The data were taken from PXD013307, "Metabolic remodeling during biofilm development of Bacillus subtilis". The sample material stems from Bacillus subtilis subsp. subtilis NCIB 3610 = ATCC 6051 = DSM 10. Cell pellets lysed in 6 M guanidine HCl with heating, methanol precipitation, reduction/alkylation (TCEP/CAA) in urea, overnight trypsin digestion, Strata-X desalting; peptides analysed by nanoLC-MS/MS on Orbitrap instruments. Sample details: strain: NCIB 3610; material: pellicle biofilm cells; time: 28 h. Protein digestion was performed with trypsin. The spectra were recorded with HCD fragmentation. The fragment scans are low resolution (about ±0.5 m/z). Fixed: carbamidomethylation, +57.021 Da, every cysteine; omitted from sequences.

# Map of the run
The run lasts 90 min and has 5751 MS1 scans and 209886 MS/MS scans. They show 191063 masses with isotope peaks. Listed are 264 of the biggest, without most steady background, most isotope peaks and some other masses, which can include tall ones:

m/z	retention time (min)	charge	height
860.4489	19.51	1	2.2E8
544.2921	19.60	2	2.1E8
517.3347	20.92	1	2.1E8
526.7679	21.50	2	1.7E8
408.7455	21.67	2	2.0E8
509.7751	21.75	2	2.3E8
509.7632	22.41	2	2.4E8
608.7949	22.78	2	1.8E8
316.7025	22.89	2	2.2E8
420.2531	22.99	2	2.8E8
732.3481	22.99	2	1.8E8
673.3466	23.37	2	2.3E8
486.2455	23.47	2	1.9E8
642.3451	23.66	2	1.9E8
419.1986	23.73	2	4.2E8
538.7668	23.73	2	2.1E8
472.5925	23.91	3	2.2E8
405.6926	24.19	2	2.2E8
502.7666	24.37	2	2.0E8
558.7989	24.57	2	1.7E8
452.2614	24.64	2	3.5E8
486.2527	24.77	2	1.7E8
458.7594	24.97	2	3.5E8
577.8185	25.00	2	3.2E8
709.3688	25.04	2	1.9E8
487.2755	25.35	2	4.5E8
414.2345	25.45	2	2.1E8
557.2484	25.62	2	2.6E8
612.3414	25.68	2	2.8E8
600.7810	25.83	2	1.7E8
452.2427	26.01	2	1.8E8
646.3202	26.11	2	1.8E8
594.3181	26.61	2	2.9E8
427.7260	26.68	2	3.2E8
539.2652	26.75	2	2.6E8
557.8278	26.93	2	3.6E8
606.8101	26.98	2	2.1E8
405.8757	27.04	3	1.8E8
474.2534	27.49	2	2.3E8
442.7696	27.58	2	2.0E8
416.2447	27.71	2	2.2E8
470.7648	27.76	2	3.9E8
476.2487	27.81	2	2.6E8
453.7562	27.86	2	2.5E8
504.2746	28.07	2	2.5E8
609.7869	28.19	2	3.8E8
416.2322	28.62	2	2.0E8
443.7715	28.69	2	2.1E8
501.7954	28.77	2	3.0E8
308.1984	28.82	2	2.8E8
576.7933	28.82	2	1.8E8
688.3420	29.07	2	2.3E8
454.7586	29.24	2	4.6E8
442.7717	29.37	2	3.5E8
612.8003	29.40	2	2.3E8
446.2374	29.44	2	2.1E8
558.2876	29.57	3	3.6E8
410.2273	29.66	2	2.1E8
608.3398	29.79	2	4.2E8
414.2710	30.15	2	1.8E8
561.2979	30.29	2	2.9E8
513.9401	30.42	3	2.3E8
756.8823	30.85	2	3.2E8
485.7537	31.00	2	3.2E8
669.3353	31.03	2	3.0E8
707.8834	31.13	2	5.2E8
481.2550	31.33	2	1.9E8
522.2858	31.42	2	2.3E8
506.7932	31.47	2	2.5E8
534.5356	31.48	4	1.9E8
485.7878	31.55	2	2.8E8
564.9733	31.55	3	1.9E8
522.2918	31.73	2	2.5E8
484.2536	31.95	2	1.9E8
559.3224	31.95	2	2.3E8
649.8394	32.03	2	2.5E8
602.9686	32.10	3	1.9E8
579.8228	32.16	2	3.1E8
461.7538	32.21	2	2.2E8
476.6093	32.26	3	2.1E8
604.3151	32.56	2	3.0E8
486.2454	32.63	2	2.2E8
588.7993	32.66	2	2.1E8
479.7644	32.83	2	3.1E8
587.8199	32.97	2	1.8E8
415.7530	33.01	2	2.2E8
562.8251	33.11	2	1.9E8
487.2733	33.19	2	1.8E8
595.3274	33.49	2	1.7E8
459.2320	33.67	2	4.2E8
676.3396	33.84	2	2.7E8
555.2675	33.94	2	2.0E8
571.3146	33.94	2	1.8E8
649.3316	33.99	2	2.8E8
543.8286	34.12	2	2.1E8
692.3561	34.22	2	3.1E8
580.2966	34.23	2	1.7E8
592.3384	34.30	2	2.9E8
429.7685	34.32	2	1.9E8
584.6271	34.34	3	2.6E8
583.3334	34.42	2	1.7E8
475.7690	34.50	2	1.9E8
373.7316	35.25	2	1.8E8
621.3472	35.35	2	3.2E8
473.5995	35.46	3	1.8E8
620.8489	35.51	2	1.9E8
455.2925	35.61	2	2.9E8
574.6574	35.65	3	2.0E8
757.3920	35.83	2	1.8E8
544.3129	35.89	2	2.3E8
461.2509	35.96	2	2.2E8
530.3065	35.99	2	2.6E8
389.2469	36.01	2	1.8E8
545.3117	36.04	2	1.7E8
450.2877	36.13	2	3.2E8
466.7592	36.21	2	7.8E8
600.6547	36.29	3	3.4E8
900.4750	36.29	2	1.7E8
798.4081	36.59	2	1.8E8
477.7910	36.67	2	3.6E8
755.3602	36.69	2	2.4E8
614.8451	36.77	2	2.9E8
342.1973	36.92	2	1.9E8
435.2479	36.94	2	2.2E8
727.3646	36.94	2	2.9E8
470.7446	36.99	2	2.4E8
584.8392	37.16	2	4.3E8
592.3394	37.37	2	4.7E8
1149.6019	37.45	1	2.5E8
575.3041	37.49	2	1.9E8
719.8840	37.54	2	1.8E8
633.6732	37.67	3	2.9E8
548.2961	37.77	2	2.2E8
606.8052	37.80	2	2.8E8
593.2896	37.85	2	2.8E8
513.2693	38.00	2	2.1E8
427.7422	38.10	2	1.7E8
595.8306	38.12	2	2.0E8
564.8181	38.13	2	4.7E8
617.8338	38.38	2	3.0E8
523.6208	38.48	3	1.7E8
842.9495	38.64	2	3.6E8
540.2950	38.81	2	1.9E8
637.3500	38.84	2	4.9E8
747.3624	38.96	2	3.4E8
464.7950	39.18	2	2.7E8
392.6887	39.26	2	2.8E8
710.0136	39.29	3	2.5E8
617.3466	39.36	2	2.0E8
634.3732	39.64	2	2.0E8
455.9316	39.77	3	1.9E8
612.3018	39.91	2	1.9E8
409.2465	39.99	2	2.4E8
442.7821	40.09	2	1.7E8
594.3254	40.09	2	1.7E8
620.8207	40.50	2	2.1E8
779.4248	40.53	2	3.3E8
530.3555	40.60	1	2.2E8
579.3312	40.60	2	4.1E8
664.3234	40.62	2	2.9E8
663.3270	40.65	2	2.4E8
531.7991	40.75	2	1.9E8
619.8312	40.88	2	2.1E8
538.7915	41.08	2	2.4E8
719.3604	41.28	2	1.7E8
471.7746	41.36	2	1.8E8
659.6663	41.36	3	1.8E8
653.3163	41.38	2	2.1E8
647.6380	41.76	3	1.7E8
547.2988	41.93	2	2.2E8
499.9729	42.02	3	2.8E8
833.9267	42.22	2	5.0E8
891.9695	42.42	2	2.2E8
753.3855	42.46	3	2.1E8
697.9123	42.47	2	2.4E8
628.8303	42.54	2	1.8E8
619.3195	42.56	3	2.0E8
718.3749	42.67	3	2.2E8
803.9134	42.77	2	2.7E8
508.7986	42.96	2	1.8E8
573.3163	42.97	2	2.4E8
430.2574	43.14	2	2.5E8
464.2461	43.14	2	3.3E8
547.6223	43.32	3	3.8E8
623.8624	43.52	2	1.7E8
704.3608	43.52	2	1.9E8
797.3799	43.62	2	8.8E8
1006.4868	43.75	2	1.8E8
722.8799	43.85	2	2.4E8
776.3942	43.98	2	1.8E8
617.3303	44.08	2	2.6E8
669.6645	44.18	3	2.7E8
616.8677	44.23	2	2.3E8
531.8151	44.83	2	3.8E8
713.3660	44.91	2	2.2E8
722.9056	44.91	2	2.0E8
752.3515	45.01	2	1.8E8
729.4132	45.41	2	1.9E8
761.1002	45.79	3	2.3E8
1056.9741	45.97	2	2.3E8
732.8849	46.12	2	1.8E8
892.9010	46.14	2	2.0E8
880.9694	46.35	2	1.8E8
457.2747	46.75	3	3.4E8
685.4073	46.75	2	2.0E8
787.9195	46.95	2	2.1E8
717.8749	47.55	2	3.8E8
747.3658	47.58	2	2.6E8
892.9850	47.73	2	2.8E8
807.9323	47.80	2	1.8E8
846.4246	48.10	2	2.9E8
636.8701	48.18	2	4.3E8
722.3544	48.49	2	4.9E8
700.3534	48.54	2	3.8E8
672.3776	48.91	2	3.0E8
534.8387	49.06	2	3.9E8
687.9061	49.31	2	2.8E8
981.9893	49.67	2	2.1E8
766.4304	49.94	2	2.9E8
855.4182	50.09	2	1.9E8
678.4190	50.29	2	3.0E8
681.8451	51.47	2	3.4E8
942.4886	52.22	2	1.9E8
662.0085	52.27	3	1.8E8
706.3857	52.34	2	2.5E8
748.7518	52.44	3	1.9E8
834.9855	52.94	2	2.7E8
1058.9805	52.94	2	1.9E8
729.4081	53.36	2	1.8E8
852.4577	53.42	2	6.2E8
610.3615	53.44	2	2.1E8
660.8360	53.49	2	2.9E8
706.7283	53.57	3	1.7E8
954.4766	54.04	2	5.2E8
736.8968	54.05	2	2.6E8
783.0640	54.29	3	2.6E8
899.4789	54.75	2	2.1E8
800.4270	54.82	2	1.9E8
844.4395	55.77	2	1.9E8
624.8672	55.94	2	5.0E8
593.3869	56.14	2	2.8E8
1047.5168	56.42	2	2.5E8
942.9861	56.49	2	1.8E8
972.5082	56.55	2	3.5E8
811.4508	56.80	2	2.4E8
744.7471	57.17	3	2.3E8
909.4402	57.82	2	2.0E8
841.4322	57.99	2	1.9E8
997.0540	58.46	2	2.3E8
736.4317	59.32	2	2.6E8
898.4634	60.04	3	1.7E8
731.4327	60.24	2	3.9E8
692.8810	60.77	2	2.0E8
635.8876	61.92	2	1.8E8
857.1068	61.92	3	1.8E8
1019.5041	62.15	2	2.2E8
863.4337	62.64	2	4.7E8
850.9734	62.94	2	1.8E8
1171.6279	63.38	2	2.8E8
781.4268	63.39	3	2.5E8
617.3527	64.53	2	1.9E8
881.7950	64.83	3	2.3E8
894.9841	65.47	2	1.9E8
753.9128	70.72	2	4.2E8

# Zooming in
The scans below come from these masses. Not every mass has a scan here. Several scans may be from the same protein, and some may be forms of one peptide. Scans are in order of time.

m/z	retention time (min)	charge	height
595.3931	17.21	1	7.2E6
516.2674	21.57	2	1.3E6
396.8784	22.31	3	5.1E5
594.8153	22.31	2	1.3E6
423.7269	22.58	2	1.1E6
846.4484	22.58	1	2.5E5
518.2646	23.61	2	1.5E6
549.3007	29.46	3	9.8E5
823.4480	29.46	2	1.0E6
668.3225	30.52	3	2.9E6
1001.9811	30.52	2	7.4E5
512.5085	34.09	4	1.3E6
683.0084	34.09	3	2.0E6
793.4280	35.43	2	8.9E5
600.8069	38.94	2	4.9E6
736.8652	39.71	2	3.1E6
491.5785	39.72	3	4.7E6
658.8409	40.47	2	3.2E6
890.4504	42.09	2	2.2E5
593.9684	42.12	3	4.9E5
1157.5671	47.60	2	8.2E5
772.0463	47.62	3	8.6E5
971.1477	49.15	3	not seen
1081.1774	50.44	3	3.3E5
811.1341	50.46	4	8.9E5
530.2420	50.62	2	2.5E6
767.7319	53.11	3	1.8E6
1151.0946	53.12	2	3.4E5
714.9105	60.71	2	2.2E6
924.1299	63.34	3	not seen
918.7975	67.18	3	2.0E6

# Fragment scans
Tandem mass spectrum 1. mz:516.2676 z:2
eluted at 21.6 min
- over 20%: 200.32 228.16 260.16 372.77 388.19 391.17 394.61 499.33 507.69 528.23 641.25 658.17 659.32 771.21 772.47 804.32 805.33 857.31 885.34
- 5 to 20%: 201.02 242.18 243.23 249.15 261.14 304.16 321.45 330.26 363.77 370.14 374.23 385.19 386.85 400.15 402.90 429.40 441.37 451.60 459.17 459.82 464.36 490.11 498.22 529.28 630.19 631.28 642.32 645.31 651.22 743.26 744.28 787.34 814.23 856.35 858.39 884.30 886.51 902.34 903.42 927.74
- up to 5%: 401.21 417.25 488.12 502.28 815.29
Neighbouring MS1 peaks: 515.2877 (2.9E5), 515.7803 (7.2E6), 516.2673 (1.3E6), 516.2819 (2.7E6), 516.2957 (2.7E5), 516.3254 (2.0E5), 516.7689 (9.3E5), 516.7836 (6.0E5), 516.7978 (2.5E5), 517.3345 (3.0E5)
Candidates: {"NLYLSHER": "very strong, 99%"}
Fragment annotation:
804.32: y6
641.25: y5
528.23: y4
857.31: b7
805.33: y6 isotope
228.16: b2
391.17: b3
402.90: y6^2
642.32: y5 isotope
529.28: y4 isotope
374.23: b3-NH3
858.39: b7 isotope
459.17: y7^2
787.34: y6-NH3
304.16: y2

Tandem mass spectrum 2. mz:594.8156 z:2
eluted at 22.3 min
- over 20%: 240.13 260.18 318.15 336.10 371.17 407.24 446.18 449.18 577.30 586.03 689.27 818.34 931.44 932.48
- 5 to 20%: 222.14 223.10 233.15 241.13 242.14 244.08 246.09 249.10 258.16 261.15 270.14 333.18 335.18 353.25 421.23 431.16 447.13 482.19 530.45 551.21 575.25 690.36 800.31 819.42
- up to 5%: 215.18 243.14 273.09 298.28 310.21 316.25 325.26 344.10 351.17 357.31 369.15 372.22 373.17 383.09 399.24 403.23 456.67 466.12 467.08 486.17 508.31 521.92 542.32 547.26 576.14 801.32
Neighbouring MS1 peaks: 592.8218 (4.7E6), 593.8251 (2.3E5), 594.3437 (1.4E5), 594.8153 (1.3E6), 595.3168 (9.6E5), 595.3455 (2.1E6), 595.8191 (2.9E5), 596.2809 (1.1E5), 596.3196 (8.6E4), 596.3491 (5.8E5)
Candidates: {"EKIENELSAR": "very strong, 99%"}
Fragment annotation:
240.13: b2-H2O
818.34: y7
931.44: y8
586.03: precursor-H2O^2
689.27: y6
932.48: y8 isotope
371.17: b3
446.18: y4
819.42: y7 isotope
530.45: y9^2
575.25: y5
333.18: y3
353.25: b3-H2O
258.16: b2
800.31: y7-H2O
482.19: b4-H2O
690.36: y6 isotope
246.09: y2
447.13: y4 isotope
372.22: b3 isotope
576.14: y5 isotope

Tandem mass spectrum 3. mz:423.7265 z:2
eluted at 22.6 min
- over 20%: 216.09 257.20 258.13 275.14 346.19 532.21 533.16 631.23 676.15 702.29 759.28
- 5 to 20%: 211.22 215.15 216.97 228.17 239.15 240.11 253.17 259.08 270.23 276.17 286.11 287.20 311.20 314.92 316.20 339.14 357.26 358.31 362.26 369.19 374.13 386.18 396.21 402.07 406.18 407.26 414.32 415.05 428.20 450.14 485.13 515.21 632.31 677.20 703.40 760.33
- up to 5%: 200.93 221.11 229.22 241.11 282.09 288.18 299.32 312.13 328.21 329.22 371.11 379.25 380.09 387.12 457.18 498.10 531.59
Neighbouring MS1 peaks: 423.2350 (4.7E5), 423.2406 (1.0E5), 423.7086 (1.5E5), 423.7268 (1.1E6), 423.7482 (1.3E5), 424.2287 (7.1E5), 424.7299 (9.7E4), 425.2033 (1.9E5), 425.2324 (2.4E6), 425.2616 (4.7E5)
Candidates: {"SGAVWAQK": "very strong, 99%"}
Fragment annotation:
532.21: y4
216.09: b3
346.19: y3
631.23: y5
702.29: y6
275.14: y2
533.16: y4 isotope
257.20: y2-H2O
759.28: y7
314.92: b4
515.21: y4-NH3
316.20: y5^2
632.31: y5 isotope
760.33: y7 isotope
703.40: y6 isotope
328.21: y3-H2O

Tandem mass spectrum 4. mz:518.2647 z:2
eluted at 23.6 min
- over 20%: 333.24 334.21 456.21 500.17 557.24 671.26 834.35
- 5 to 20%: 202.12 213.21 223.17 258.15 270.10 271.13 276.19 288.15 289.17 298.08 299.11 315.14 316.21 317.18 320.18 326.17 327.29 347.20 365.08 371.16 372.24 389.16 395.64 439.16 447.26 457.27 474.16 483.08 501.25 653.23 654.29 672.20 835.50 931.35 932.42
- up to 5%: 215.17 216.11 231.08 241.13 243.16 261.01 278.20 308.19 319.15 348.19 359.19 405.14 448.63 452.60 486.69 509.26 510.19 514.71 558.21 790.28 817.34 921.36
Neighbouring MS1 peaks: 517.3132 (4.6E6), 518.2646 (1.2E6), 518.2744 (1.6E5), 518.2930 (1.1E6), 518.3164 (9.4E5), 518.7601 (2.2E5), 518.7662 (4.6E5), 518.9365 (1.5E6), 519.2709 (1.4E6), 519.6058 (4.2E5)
Candidates: {"NSYNTPAIR": "very strong, 99%"}
Fragment annotation:
671.26: y6
456.21: y4
834.35: y7
557.24: y5
271.13: y2-NH3
202.12: b2
654.29: y6-NH3
672.20: y6 isotope
835.50: y7 isotope
288.15: y2
365.08: b3
347.20: b3-H2O
457.27: y4 isotope
439.16: y4-NH3
653.23: y6-H2O
817.34: y7-NH3
921.36: y8
558.21: y5 isotope
509.26: precursor-H2O^2
359.19: y3

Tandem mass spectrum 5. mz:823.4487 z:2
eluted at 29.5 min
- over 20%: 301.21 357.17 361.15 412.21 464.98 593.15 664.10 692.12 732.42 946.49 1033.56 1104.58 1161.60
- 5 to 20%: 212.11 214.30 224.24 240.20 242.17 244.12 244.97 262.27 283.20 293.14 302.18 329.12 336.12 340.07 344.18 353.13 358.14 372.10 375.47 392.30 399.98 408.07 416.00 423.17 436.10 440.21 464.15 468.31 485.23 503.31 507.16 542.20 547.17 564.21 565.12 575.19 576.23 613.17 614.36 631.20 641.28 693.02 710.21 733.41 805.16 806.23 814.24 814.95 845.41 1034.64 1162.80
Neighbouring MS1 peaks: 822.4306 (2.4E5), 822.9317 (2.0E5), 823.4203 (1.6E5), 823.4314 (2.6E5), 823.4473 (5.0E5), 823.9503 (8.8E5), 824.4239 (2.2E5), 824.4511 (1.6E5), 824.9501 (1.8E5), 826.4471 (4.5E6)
Candidates: {"KIDQGASTITQQLSR": "very strong, 99%"}
Fragment annotation:
1161.60: y11
1033.56: y9
732.42: y6
357.17: b3
1104.58: y10
946.49: y8
1162.80: y11 isotope
1034.64: y9 isotope
503.31: y4
845.41: y7
631.20: y5
244.12: y2-H2O
468.31: b4-NH3
329.12: a3
262.27: y2
340.07: b3-NH3
733.41: y6 isotope
542.20: b5
224.24: b2-H2O
242.17: b2
485.23: b4
613.17: b6

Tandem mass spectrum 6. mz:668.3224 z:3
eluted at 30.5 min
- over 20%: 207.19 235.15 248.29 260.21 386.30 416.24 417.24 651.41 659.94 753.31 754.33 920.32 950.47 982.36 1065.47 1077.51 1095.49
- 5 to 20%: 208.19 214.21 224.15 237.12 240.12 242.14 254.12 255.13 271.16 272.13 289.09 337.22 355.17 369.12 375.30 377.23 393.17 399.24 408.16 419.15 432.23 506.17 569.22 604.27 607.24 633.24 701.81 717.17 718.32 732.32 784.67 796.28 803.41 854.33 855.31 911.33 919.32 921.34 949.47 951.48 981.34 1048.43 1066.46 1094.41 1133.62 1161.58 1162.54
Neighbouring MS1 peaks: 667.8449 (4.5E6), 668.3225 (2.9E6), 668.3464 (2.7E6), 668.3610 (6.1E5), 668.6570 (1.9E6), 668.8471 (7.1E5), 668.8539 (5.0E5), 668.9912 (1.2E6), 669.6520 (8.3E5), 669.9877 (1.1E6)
Candidates: {"AYTTFGNSGSYTPSHAITK": "strong, 90%"}
Fragment annotation:
207.19: a2
753.31: y7
235.15: b2
754.33: y7 isotope
248.29: y2
432.23: y4
854.33: y8
419.15: b4-H2O
1161.58: y11
377.23: y7^2
569.22: y5

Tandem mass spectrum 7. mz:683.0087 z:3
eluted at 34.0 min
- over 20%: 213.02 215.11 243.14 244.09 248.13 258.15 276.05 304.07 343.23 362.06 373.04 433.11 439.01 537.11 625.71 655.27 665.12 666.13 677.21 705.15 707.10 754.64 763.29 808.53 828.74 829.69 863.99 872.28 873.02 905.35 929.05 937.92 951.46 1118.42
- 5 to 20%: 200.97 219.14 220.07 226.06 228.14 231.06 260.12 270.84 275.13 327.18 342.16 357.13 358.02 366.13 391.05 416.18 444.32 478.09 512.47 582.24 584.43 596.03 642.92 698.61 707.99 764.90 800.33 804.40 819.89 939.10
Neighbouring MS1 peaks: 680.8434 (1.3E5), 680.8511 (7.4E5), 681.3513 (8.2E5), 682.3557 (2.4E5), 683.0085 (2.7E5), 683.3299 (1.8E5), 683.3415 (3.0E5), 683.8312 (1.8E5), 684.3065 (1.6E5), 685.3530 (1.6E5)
Candidates: {"GDMSMIGPRPERPVFTEK": "strong, 90%"}
Fragment annotation:
937.92: y16^2
763.29: y13^2
707.10: y12^2
625.71: y16^3
872.28: y15^2
828.74: y14^2
677.21: precursor-H2O^3
304.07: b3
258.15: y2-H2O
439.01: y7^2
276.05: y2 or a3
373.04: b4-H2O
582.24: y15^3
391.05: b4

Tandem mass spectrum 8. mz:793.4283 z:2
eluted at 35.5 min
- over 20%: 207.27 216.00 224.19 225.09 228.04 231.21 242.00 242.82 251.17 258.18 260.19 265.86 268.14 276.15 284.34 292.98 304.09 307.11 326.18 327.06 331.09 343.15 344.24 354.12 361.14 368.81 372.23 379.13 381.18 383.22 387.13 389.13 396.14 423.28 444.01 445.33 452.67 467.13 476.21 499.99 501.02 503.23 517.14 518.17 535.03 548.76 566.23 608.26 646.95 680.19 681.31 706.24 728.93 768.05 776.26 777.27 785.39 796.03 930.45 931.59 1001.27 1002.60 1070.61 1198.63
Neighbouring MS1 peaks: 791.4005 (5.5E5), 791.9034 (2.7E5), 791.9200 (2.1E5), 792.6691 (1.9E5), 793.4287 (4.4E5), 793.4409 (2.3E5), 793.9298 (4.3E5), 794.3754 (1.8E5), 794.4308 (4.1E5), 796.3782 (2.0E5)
Candidates: {"KLTELAYSYQLEK": "very strong, 99%"}
Fragment annotation:
517.14: y4
389.13: y3
276.15: y2
242.00: b2
1001.27: y8
680.19: y5
930.45: y7
343.15: b3

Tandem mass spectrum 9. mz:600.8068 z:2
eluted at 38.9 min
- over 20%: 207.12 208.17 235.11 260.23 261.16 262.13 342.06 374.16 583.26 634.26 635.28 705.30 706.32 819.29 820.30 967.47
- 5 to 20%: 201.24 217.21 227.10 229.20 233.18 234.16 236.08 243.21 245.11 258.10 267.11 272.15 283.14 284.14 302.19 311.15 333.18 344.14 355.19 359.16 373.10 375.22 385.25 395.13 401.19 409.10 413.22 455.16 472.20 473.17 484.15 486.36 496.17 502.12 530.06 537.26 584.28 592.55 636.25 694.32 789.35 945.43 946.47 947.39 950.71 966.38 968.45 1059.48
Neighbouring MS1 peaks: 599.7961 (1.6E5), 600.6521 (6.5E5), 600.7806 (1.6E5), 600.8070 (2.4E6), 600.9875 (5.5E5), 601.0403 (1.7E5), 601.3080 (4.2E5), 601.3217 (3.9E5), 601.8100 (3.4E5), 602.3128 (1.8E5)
Candidates: {"AYFNAPYIGGK": "very strong, 99%"}
Fragment annotation:
207.12: a2
634.26: y6
261.16: y3
235.11: b2
374.16: y4
819.29: y8
705.30: y7
966.38: y9
537.26: y5
496.17: b4

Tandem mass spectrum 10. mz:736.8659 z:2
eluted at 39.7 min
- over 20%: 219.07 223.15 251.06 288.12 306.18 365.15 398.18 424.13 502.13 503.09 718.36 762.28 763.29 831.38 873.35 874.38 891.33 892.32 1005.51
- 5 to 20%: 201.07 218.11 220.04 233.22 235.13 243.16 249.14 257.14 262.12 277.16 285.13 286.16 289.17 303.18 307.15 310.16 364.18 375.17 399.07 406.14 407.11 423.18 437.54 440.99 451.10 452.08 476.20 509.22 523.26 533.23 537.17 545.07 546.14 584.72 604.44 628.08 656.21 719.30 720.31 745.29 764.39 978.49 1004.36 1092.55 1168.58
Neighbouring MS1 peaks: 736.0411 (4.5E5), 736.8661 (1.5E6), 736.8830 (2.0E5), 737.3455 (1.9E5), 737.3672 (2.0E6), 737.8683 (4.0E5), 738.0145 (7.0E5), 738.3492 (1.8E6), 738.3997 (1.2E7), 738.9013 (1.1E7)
Candidates: {"AFSYIEPYHFAK": "very strong, 99%"}
Fragment annotation:
219.07: b2
762.28: y6
288.12: b3-H2O
306.18: b3
502.13: y4
365.15: y3
874.38: y7-NH3
891.33: y7
873.35: y7-H2O
451.10: b4-H2O
1004.36: y8
201.07: b2-H2O or y2-NH3
745.29: y6-NH3
218.11: y2

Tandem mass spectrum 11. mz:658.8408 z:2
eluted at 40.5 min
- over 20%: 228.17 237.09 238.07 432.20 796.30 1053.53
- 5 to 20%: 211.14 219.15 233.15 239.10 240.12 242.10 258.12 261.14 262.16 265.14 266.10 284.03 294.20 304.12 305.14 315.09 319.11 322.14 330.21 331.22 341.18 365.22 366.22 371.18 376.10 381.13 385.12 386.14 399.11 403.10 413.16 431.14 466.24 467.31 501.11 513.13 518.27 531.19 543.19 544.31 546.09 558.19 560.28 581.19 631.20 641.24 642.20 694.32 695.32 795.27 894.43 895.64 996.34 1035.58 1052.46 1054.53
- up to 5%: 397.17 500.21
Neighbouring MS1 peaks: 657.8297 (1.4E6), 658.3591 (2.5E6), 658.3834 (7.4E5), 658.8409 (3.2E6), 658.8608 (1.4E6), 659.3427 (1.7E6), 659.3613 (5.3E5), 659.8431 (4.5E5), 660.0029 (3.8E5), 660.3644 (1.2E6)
Candidates: {"TYGTVTLDTAFK": "very strong, 99%"}
Fragment annotation:
237.09: a2
265.14: b2
1052.46: y10
466.24: y4
795.27: y7
294.20: y2
322.14: b3
304.12: b3-H2O
581.19: y5
694.32: y6
365.22: y3
1035.58: y10-NH3
894.43: y8

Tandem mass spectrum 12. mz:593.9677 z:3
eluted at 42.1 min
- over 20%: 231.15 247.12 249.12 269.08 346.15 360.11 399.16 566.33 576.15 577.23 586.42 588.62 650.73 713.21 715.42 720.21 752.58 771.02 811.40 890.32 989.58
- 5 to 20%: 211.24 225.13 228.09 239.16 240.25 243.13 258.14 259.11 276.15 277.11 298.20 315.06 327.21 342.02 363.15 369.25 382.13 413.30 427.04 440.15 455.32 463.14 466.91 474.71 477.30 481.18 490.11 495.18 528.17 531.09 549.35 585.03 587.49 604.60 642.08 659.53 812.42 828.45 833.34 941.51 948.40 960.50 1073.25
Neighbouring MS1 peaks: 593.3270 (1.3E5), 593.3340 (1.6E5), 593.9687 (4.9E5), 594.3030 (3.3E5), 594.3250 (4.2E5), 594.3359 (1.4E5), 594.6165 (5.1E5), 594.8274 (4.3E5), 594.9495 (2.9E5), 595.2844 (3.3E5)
Candidates: {"EFSVQQIHSFTLSEK": "very strong, 99%"}
Fragment annotation:
249.12: a2
752.58: y13^2
577.23: y5
346.15: b3-H2O or y3-NH3
811.40: y7
659.53: y11^2
363.15: y3
948.40: y8
463.14: b4
474.71: y8^2
259.11: b2-H2O or y2-NH3
812.42: y7 isotope
277.11: b2
258.14: y2-H2O
276.15: y2
440.15: y11^3

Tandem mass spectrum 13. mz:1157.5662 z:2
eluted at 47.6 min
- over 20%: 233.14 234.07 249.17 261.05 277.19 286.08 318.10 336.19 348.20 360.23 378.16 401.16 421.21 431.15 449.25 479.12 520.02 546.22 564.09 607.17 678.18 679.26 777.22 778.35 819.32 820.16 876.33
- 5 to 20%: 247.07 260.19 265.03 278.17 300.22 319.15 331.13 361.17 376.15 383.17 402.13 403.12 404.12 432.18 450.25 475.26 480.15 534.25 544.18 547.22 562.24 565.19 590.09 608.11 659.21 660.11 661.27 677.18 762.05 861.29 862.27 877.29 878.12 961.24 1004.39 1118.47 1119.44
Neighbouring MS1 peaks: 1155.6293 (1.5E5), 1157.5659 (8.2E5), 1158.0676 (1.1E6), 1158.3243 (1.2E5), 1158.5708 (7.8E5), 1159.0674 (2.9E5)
Candidates: {"IYTALDPYMQNQVVAQMNSK": "very strong, 99%"}
Fragment annotation:
678.18: y6
277.19: b2
249.17: a2
777.22: y7
378.16: b3
360.23: b3-H2O
431.15: b4-H2O
449.25: b4
479.12: y4
679.26: y6 isotope
778.35: y7 isotope
607.17: y5
348.20: y3
234.07: y2
421.21: a4
819.32: y14^2
876.33: y8
590.09: y5-NH3
659.21: b6-H2O
432.18: b4-H2O isotope
562.24: b5
1118.47: y10
361.17: b3-H2O isotope
677.18: b6
544.18: b5-H2O
608.11: y5 isotope
450.25: b4 isotope
1004.39: y9
534.25: a5
480.15: y4 isotope

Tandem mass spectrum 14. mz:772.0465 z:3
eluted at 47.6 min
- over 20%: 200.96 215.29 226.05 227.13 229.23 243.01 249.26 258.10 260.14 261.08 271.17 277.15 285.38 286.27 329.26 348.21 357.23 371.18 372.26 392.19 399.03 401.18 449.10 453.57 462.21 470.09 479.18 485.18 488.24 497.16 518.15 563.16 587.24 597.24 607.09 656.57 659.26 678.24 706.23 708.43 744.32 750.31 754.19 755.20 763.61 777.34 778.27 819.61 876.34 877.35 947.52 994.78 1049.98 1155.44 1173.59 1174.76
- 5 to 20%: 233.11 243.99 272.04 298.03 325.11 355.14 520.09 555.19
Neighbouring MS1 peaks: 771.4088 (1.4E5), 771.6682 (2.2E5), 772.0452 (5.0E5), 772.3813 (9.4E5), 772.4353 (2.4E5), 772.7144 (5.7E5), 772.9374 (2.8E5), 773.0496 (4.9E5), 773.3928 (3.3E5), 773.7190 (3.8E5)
The same neutral mass as scan 13, in a different charge state and at about the same time. Recurring here: that scan's b2, b4, y3, y4, y6, y7, y8 and y14^2.
Candidates: {"IYTALDPYMQNQVVAQMNSK": "very strong, 98%"}
Fragment annotation:
678.24: y6
249.26: a2
777.34: y7
659.26: b6-H2O
479.18: y4
277.15: b2
876.34: y8
348.21: y3
819.61: y14^2
449.10: b4
778.27: y7 isotope

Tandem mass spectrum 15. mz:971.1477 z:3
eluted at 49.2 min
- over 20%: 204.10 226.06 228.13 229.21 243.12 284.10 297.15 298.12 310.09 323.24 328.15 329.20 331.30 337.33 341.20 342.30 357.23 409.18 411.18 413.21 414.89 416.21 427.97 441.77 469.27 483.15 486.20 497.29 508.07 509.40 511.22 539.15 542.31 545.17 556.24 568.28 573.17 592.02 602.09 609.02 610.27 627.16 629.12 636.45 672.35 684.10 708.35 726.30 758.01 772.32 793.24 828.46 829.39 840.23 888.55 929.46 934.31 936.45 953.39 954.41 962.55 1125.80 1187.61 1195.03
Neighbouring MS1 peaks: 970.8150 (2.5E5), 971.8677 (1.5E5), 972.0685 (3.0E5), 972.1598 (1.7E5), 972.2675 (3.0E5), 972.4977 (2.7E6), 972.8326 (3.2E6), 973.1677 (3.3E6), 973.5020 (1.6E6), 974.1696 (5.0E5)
Candidates: unassigned

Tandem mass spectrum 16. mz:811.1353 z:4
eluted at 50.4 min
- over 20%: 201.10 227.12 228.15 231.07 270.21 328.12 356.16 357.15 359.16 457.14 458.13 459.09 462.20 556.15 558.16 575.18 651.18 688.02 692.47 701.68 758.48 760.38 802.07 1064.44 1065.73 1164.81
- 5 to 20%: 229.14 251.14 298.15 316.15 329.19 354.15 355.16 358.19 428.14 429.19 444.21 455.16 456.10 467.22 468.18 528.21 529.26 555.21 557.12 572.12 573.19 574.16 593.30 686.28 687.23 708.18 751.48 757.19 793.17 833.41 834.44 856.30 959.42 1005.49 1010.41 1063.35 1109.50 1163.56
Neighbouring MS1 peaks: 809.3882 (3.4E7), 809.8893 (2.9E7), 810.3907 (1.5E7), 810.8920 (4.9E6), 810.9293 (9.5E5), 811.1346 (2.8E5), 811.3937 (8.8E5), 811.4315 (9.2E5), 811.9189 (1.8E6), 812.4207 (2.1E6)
Candidates: {"DISLVQNSYMYDRDGSLVSEIVSDHENR": "strong, 90%"}
Fragment annotation:
201.10: a2
298.15: b3-H2O
429.19: b4
593.30: y10^2
757.19: y6
555.21: y4
528.21: b5
316.15: b3
856.30: y7

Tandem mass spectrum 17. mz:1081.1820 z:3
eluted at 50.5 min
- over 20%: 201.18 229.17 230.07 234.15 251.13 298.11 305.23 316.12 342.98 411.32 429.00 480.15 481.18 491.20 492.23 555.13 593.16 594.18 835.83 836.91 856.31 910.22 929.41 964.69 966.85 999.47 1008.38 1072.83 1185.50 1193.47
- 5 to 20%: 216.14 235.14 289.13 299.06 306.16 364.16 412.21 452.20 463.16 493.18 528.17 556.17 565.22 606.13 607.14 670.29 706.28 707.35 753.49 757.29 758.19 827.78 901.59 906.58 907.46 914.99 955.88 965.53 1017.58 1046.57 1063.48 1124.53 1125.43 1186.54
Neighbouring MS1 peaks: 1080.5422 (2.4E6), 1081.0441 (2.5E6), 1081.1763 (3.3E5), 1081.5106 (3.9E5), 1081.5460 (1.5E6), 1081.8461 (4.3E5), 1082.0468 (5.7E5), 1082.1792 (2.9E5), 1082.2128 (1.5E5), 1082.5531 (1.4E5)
Same neutral mass as scan 16, in a different charge state and at about the same time. Recurring here: that scan's b3, b5, y4, y6, y7 and y10^2.
Candidates: {"DISLVQNSYMYDRDGSLVSEIVSDHENR": "strong, 90%"}
Fragment annotation:
1072.83: b19^2
298.11: b3-H2O
555.13: y4
201.18: a2
593.16: y10^2
964.69: y17^2
316.12: b3
229.17: b2
1185.50: y10
1193.47: b21^2 or y20^2
856.31: y7
556.17: y4 isotope
757.29: y6
1063.48: b19-H2O^2
289.13: y2
528.17: b5
1186.54: y10 isotope
670.29: y5
758.19: y6 isotope

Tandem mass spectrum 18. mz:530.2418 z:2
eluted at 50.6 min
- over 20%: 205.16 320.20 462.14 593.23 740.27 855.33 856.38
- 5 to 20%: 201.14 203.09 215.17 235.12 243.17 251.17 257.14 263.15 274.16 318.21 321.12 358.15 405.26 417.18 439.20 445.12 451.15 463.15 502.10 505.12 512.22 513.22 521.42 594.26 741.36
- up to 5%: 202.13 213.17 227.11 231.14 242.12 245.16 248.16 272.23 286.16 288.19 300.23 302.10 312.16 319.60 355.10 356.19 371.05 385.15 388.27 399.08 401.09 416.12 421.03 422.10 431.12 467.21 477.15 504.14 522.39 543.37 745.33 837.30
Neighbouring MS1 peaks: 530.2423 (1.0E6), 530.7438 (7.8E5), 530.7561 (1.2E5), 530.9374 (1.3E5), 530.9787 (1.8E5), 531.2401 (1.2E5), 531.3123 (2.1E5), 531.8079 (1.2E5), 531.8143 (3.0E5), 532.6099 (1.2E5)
Candidates: {"GFDFMGMVR": "very strong, 99%"}
Fragment annotation:
855.33: y7
462.14: y4
593.23: y5
740.27: y6
320.20: b3
205.16: b2
856.38: y7 isotope
741.36: y6 isotope
594.26: y5 isotope
463.15: y4 isotope
521.42: precursor-H2O^2
439.20: a4
274.16: y2
405.26: y3
257.14: y2-NH3
837.30: y7-H2O
302.10: b3-H2O
467.21: b4
388.27: y3-NH3

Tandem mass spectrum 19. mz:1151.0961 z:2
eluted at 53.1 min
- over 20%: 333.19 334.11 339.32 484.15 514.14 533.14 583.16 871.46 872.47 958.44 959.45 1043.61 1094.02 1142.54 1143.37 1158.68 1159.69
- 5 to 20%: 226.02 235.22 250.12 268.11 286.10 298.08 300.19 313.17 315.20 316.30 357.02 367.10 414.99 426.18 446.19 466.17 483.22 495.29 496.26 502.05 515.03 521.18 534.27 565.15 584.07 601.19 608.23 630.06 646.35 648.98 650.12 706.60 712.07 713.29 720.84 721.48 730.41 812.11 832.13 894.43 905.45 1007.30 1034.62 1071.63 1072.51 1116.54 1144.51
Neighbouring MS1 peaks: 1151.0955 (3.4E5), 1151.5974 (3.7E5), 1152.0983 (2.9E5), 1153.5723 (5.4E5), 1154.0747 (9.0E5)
Candidates: {"DTPTSVEYLHSISPQLSIWK": "very strong, 99%"}
Fragment annotation:
333.19: y2
871.46: y7
958.44: y8
1158.68: y10
484.15: b5-H2O
583.16: b6-H2O
533.14: y4
872.47: y7 isotope
446.19: y3
414.99: b4
1071.63: y9
730.41: b7
584.07: b6-H2O isotope
601.19: b6
646.35: y5
286.10: a3
502.05: b5
315.20: y2-H2O

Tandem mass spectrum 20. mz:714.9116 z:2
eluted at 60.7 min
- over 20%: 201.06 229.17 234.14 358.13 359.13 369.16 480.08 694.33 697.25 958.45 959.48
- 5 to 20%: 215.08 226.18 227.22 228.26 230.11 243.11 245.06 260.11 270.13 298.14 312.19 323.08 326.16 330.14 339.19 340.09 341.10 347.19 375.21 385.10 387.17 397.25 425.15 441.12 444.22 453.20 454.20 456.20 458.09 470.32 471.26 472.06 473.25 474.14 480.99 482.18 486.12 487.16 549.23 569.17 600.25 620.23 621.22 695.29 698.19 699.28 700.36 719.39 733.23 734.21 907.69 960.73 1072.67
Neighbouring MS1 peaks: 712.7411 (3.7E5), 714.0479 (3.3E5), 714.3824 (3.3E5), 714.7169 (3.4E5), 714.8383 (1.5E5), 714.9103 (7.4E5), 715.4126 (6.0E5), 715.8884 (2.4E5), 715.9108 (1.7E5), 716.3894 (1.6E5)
Candidates: {"IDELPQLFNVLK": "very strong, 99%"}
Fragment annotation:
358.13: b3
229.17: b2
958.45: y8
201.06: a2
341.10: y3-H2O or b3-NH3
340.09: b3-H2O
330.14: a3
471.26: b4
620.23: y5
453.20: b4-H2O
260.11: y2
243.11: y2-NH3
456.20: y4-NH3
733.23: y6

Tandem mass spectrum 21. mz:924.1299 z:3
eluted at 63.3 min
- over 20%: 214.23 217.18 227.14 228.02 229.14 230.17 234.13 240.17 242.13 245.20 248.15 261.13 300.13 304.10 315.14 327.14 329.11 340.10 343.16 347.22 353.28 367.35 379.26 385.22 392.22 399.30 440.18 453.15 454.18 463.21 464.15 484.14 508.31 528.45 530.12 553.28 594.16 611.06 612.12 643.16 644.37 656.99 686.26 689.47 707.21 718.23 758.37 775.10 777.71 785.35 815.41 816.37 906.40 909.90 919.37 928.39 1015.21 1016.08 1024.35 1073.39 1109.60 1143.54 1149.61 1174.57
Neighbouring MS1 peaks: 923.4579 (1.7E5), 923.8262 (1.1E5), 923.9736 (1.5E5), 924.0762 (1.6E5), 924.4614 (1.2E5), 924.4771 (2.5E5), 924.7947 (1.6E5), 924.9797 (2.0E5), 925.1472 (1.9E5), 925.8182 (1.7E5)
Candidates: {"LVDSDYLLPAALGGFTNGM(+15.99)TPLEMTK": "strong, 90%"}
Fragment annotation:
919.37: b8
530.12: b5
718.23: y6
248.15: y2
300.13: a3

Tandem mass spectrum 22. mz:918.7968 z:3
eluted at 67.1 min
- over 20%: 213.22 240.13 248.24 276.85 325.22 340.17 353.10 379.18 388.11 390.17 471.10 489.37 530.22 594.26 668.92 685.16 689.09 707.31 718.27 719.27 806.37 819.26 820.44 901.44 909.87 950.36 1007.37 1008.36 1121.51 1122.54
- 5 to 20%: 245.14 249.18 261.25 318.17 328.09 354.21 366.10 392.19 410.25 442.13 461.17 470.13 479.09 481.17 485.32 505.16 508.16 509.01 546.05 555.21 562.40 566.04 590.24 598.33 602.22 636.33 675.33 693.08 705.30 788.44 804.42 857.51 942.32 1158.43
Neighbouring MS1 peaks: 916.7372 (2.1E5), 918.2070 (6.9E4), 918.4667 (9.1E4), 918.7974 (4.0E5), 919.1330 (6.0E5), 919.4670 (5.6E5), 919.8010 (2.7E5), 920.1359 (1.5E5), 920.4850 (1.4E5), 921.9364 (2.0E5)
Compared with scan 21, the neutral mass is about 16.00 Da lighter. Shared peaks include that scan's b5, y2 and y6.
Candidates: {"LVDSDYLLPAALGGFTNGMTPLEMTK": "very strong, 99%"}
Fragment annotation:
718.27: y6
806.37: b7
379.18: y3
819.26: y7
719.27: y6 isotope
1007.37: y9
1121.51: y10
213.22: b2
530.22: b5
901.44: b8-H2O
248.24: y2
950.36: y8
508.16: y4
410.25: y7^2
788.44: b7-H2O
675.33: b6-H2O
328.09: b3

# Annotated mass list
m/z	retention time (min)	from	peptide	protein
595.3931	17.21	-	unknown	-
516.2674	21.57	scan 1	NLYLSHER	pbpD
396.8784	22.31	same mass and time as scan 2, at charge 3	EKIENELSAR	pbpD
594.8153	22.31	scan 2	EKIENELSAR	pbpD
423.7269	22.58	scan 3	SGAVWAQK	tuaA
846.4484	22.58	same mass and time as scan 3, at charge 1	SGAVWAQK	tuaA
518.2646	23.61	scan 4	NSYNTPAIR	pbpD
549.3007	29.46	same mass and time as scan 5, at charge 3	KIDQGASTITQQLSR	pbpD
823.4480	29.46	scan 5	KIDQGASTITQQLSR	pbpD
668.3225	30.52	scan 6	AYTTFGNSGSYTPSHAITK	pbpD
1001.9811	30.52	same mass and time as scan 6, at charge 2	AYTTFGNSGSYTPSHAITK	pbpD
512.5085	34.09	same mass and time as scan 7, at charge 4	GDMSMIGPRPERPVFTEK	tuaA
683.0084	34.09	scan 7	GDMSMIGPRPERPVFTEK	tuaA
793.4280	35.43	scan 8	KLTELAYSYQLEK	pbpD
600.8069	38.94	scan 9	AYFNAPYIGGK	pbpD
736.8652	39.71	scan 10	AFSYIEPYHFAK	pbpD
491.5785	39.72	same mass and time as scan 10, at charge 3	AFSYIEPYHFAK	pbpD
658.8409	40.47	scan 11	TYGTVTLDTAFK	pbpD
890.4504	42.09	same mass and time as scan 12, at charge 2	EFSVQQIHSFTLSEK	tuaA
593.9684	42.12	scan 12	EFSVQQIHSFTLSEK	tuaA
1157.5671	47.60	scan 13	IYTALDPYMQNQVVAQMNSK	pbpD
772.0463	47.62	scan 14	IYTALDPYMQNQVVAQMNSK	pbpD
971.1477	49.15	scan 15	unknown	-
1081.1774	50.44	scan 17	DISLVQNSYMYDRDGSLVSEIVSDHENR	pbpD
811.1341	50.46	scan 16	DISLVQNSYMYDRDGSLVSEIVSDHENR	pbpD
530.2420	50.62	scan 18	GFDFMGMVR	pbpD
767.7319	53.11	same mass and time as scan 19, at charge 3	DTPTSVEYLHSISPQLSIWK	pbpD
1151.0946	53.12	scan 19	DTPTSVEYLHSISPQLSIWK	pbpD
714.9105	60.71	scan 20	IDELPQLFNVLK	tuaA
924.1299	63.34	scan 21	LVDSDYLLPAALGGFTNGM(+15.99)TPLEMTK	pbpD
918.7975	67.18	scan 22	LVDSDYLLPAALGGFTNGMTPLEMTK	pbpD

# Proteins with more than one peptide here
- Scans 1, 2, 4, 5, 6, 8, 9, 10, 11, 13, 14, 16, 17, 18, 19, 21 and 22: 14 peptides of Penicillin-binding protein 4 (pbpD, P40750). These scans cover residues 49-76, 105-113, 123-145, 150-162, 303-312, 323-342, 430-450, 460-516, 560-570 and 598-617 of its 624 residues.
- Scans 3, 7, 12 and 20: 4 peptides of Putative undecaprenyl-phosphate N-acetylgalactosaminyl 1-phosphate transferase (tuaA, O32274). These scans cover residues 12-26, 97-104 and 121-150 of its 179 residues.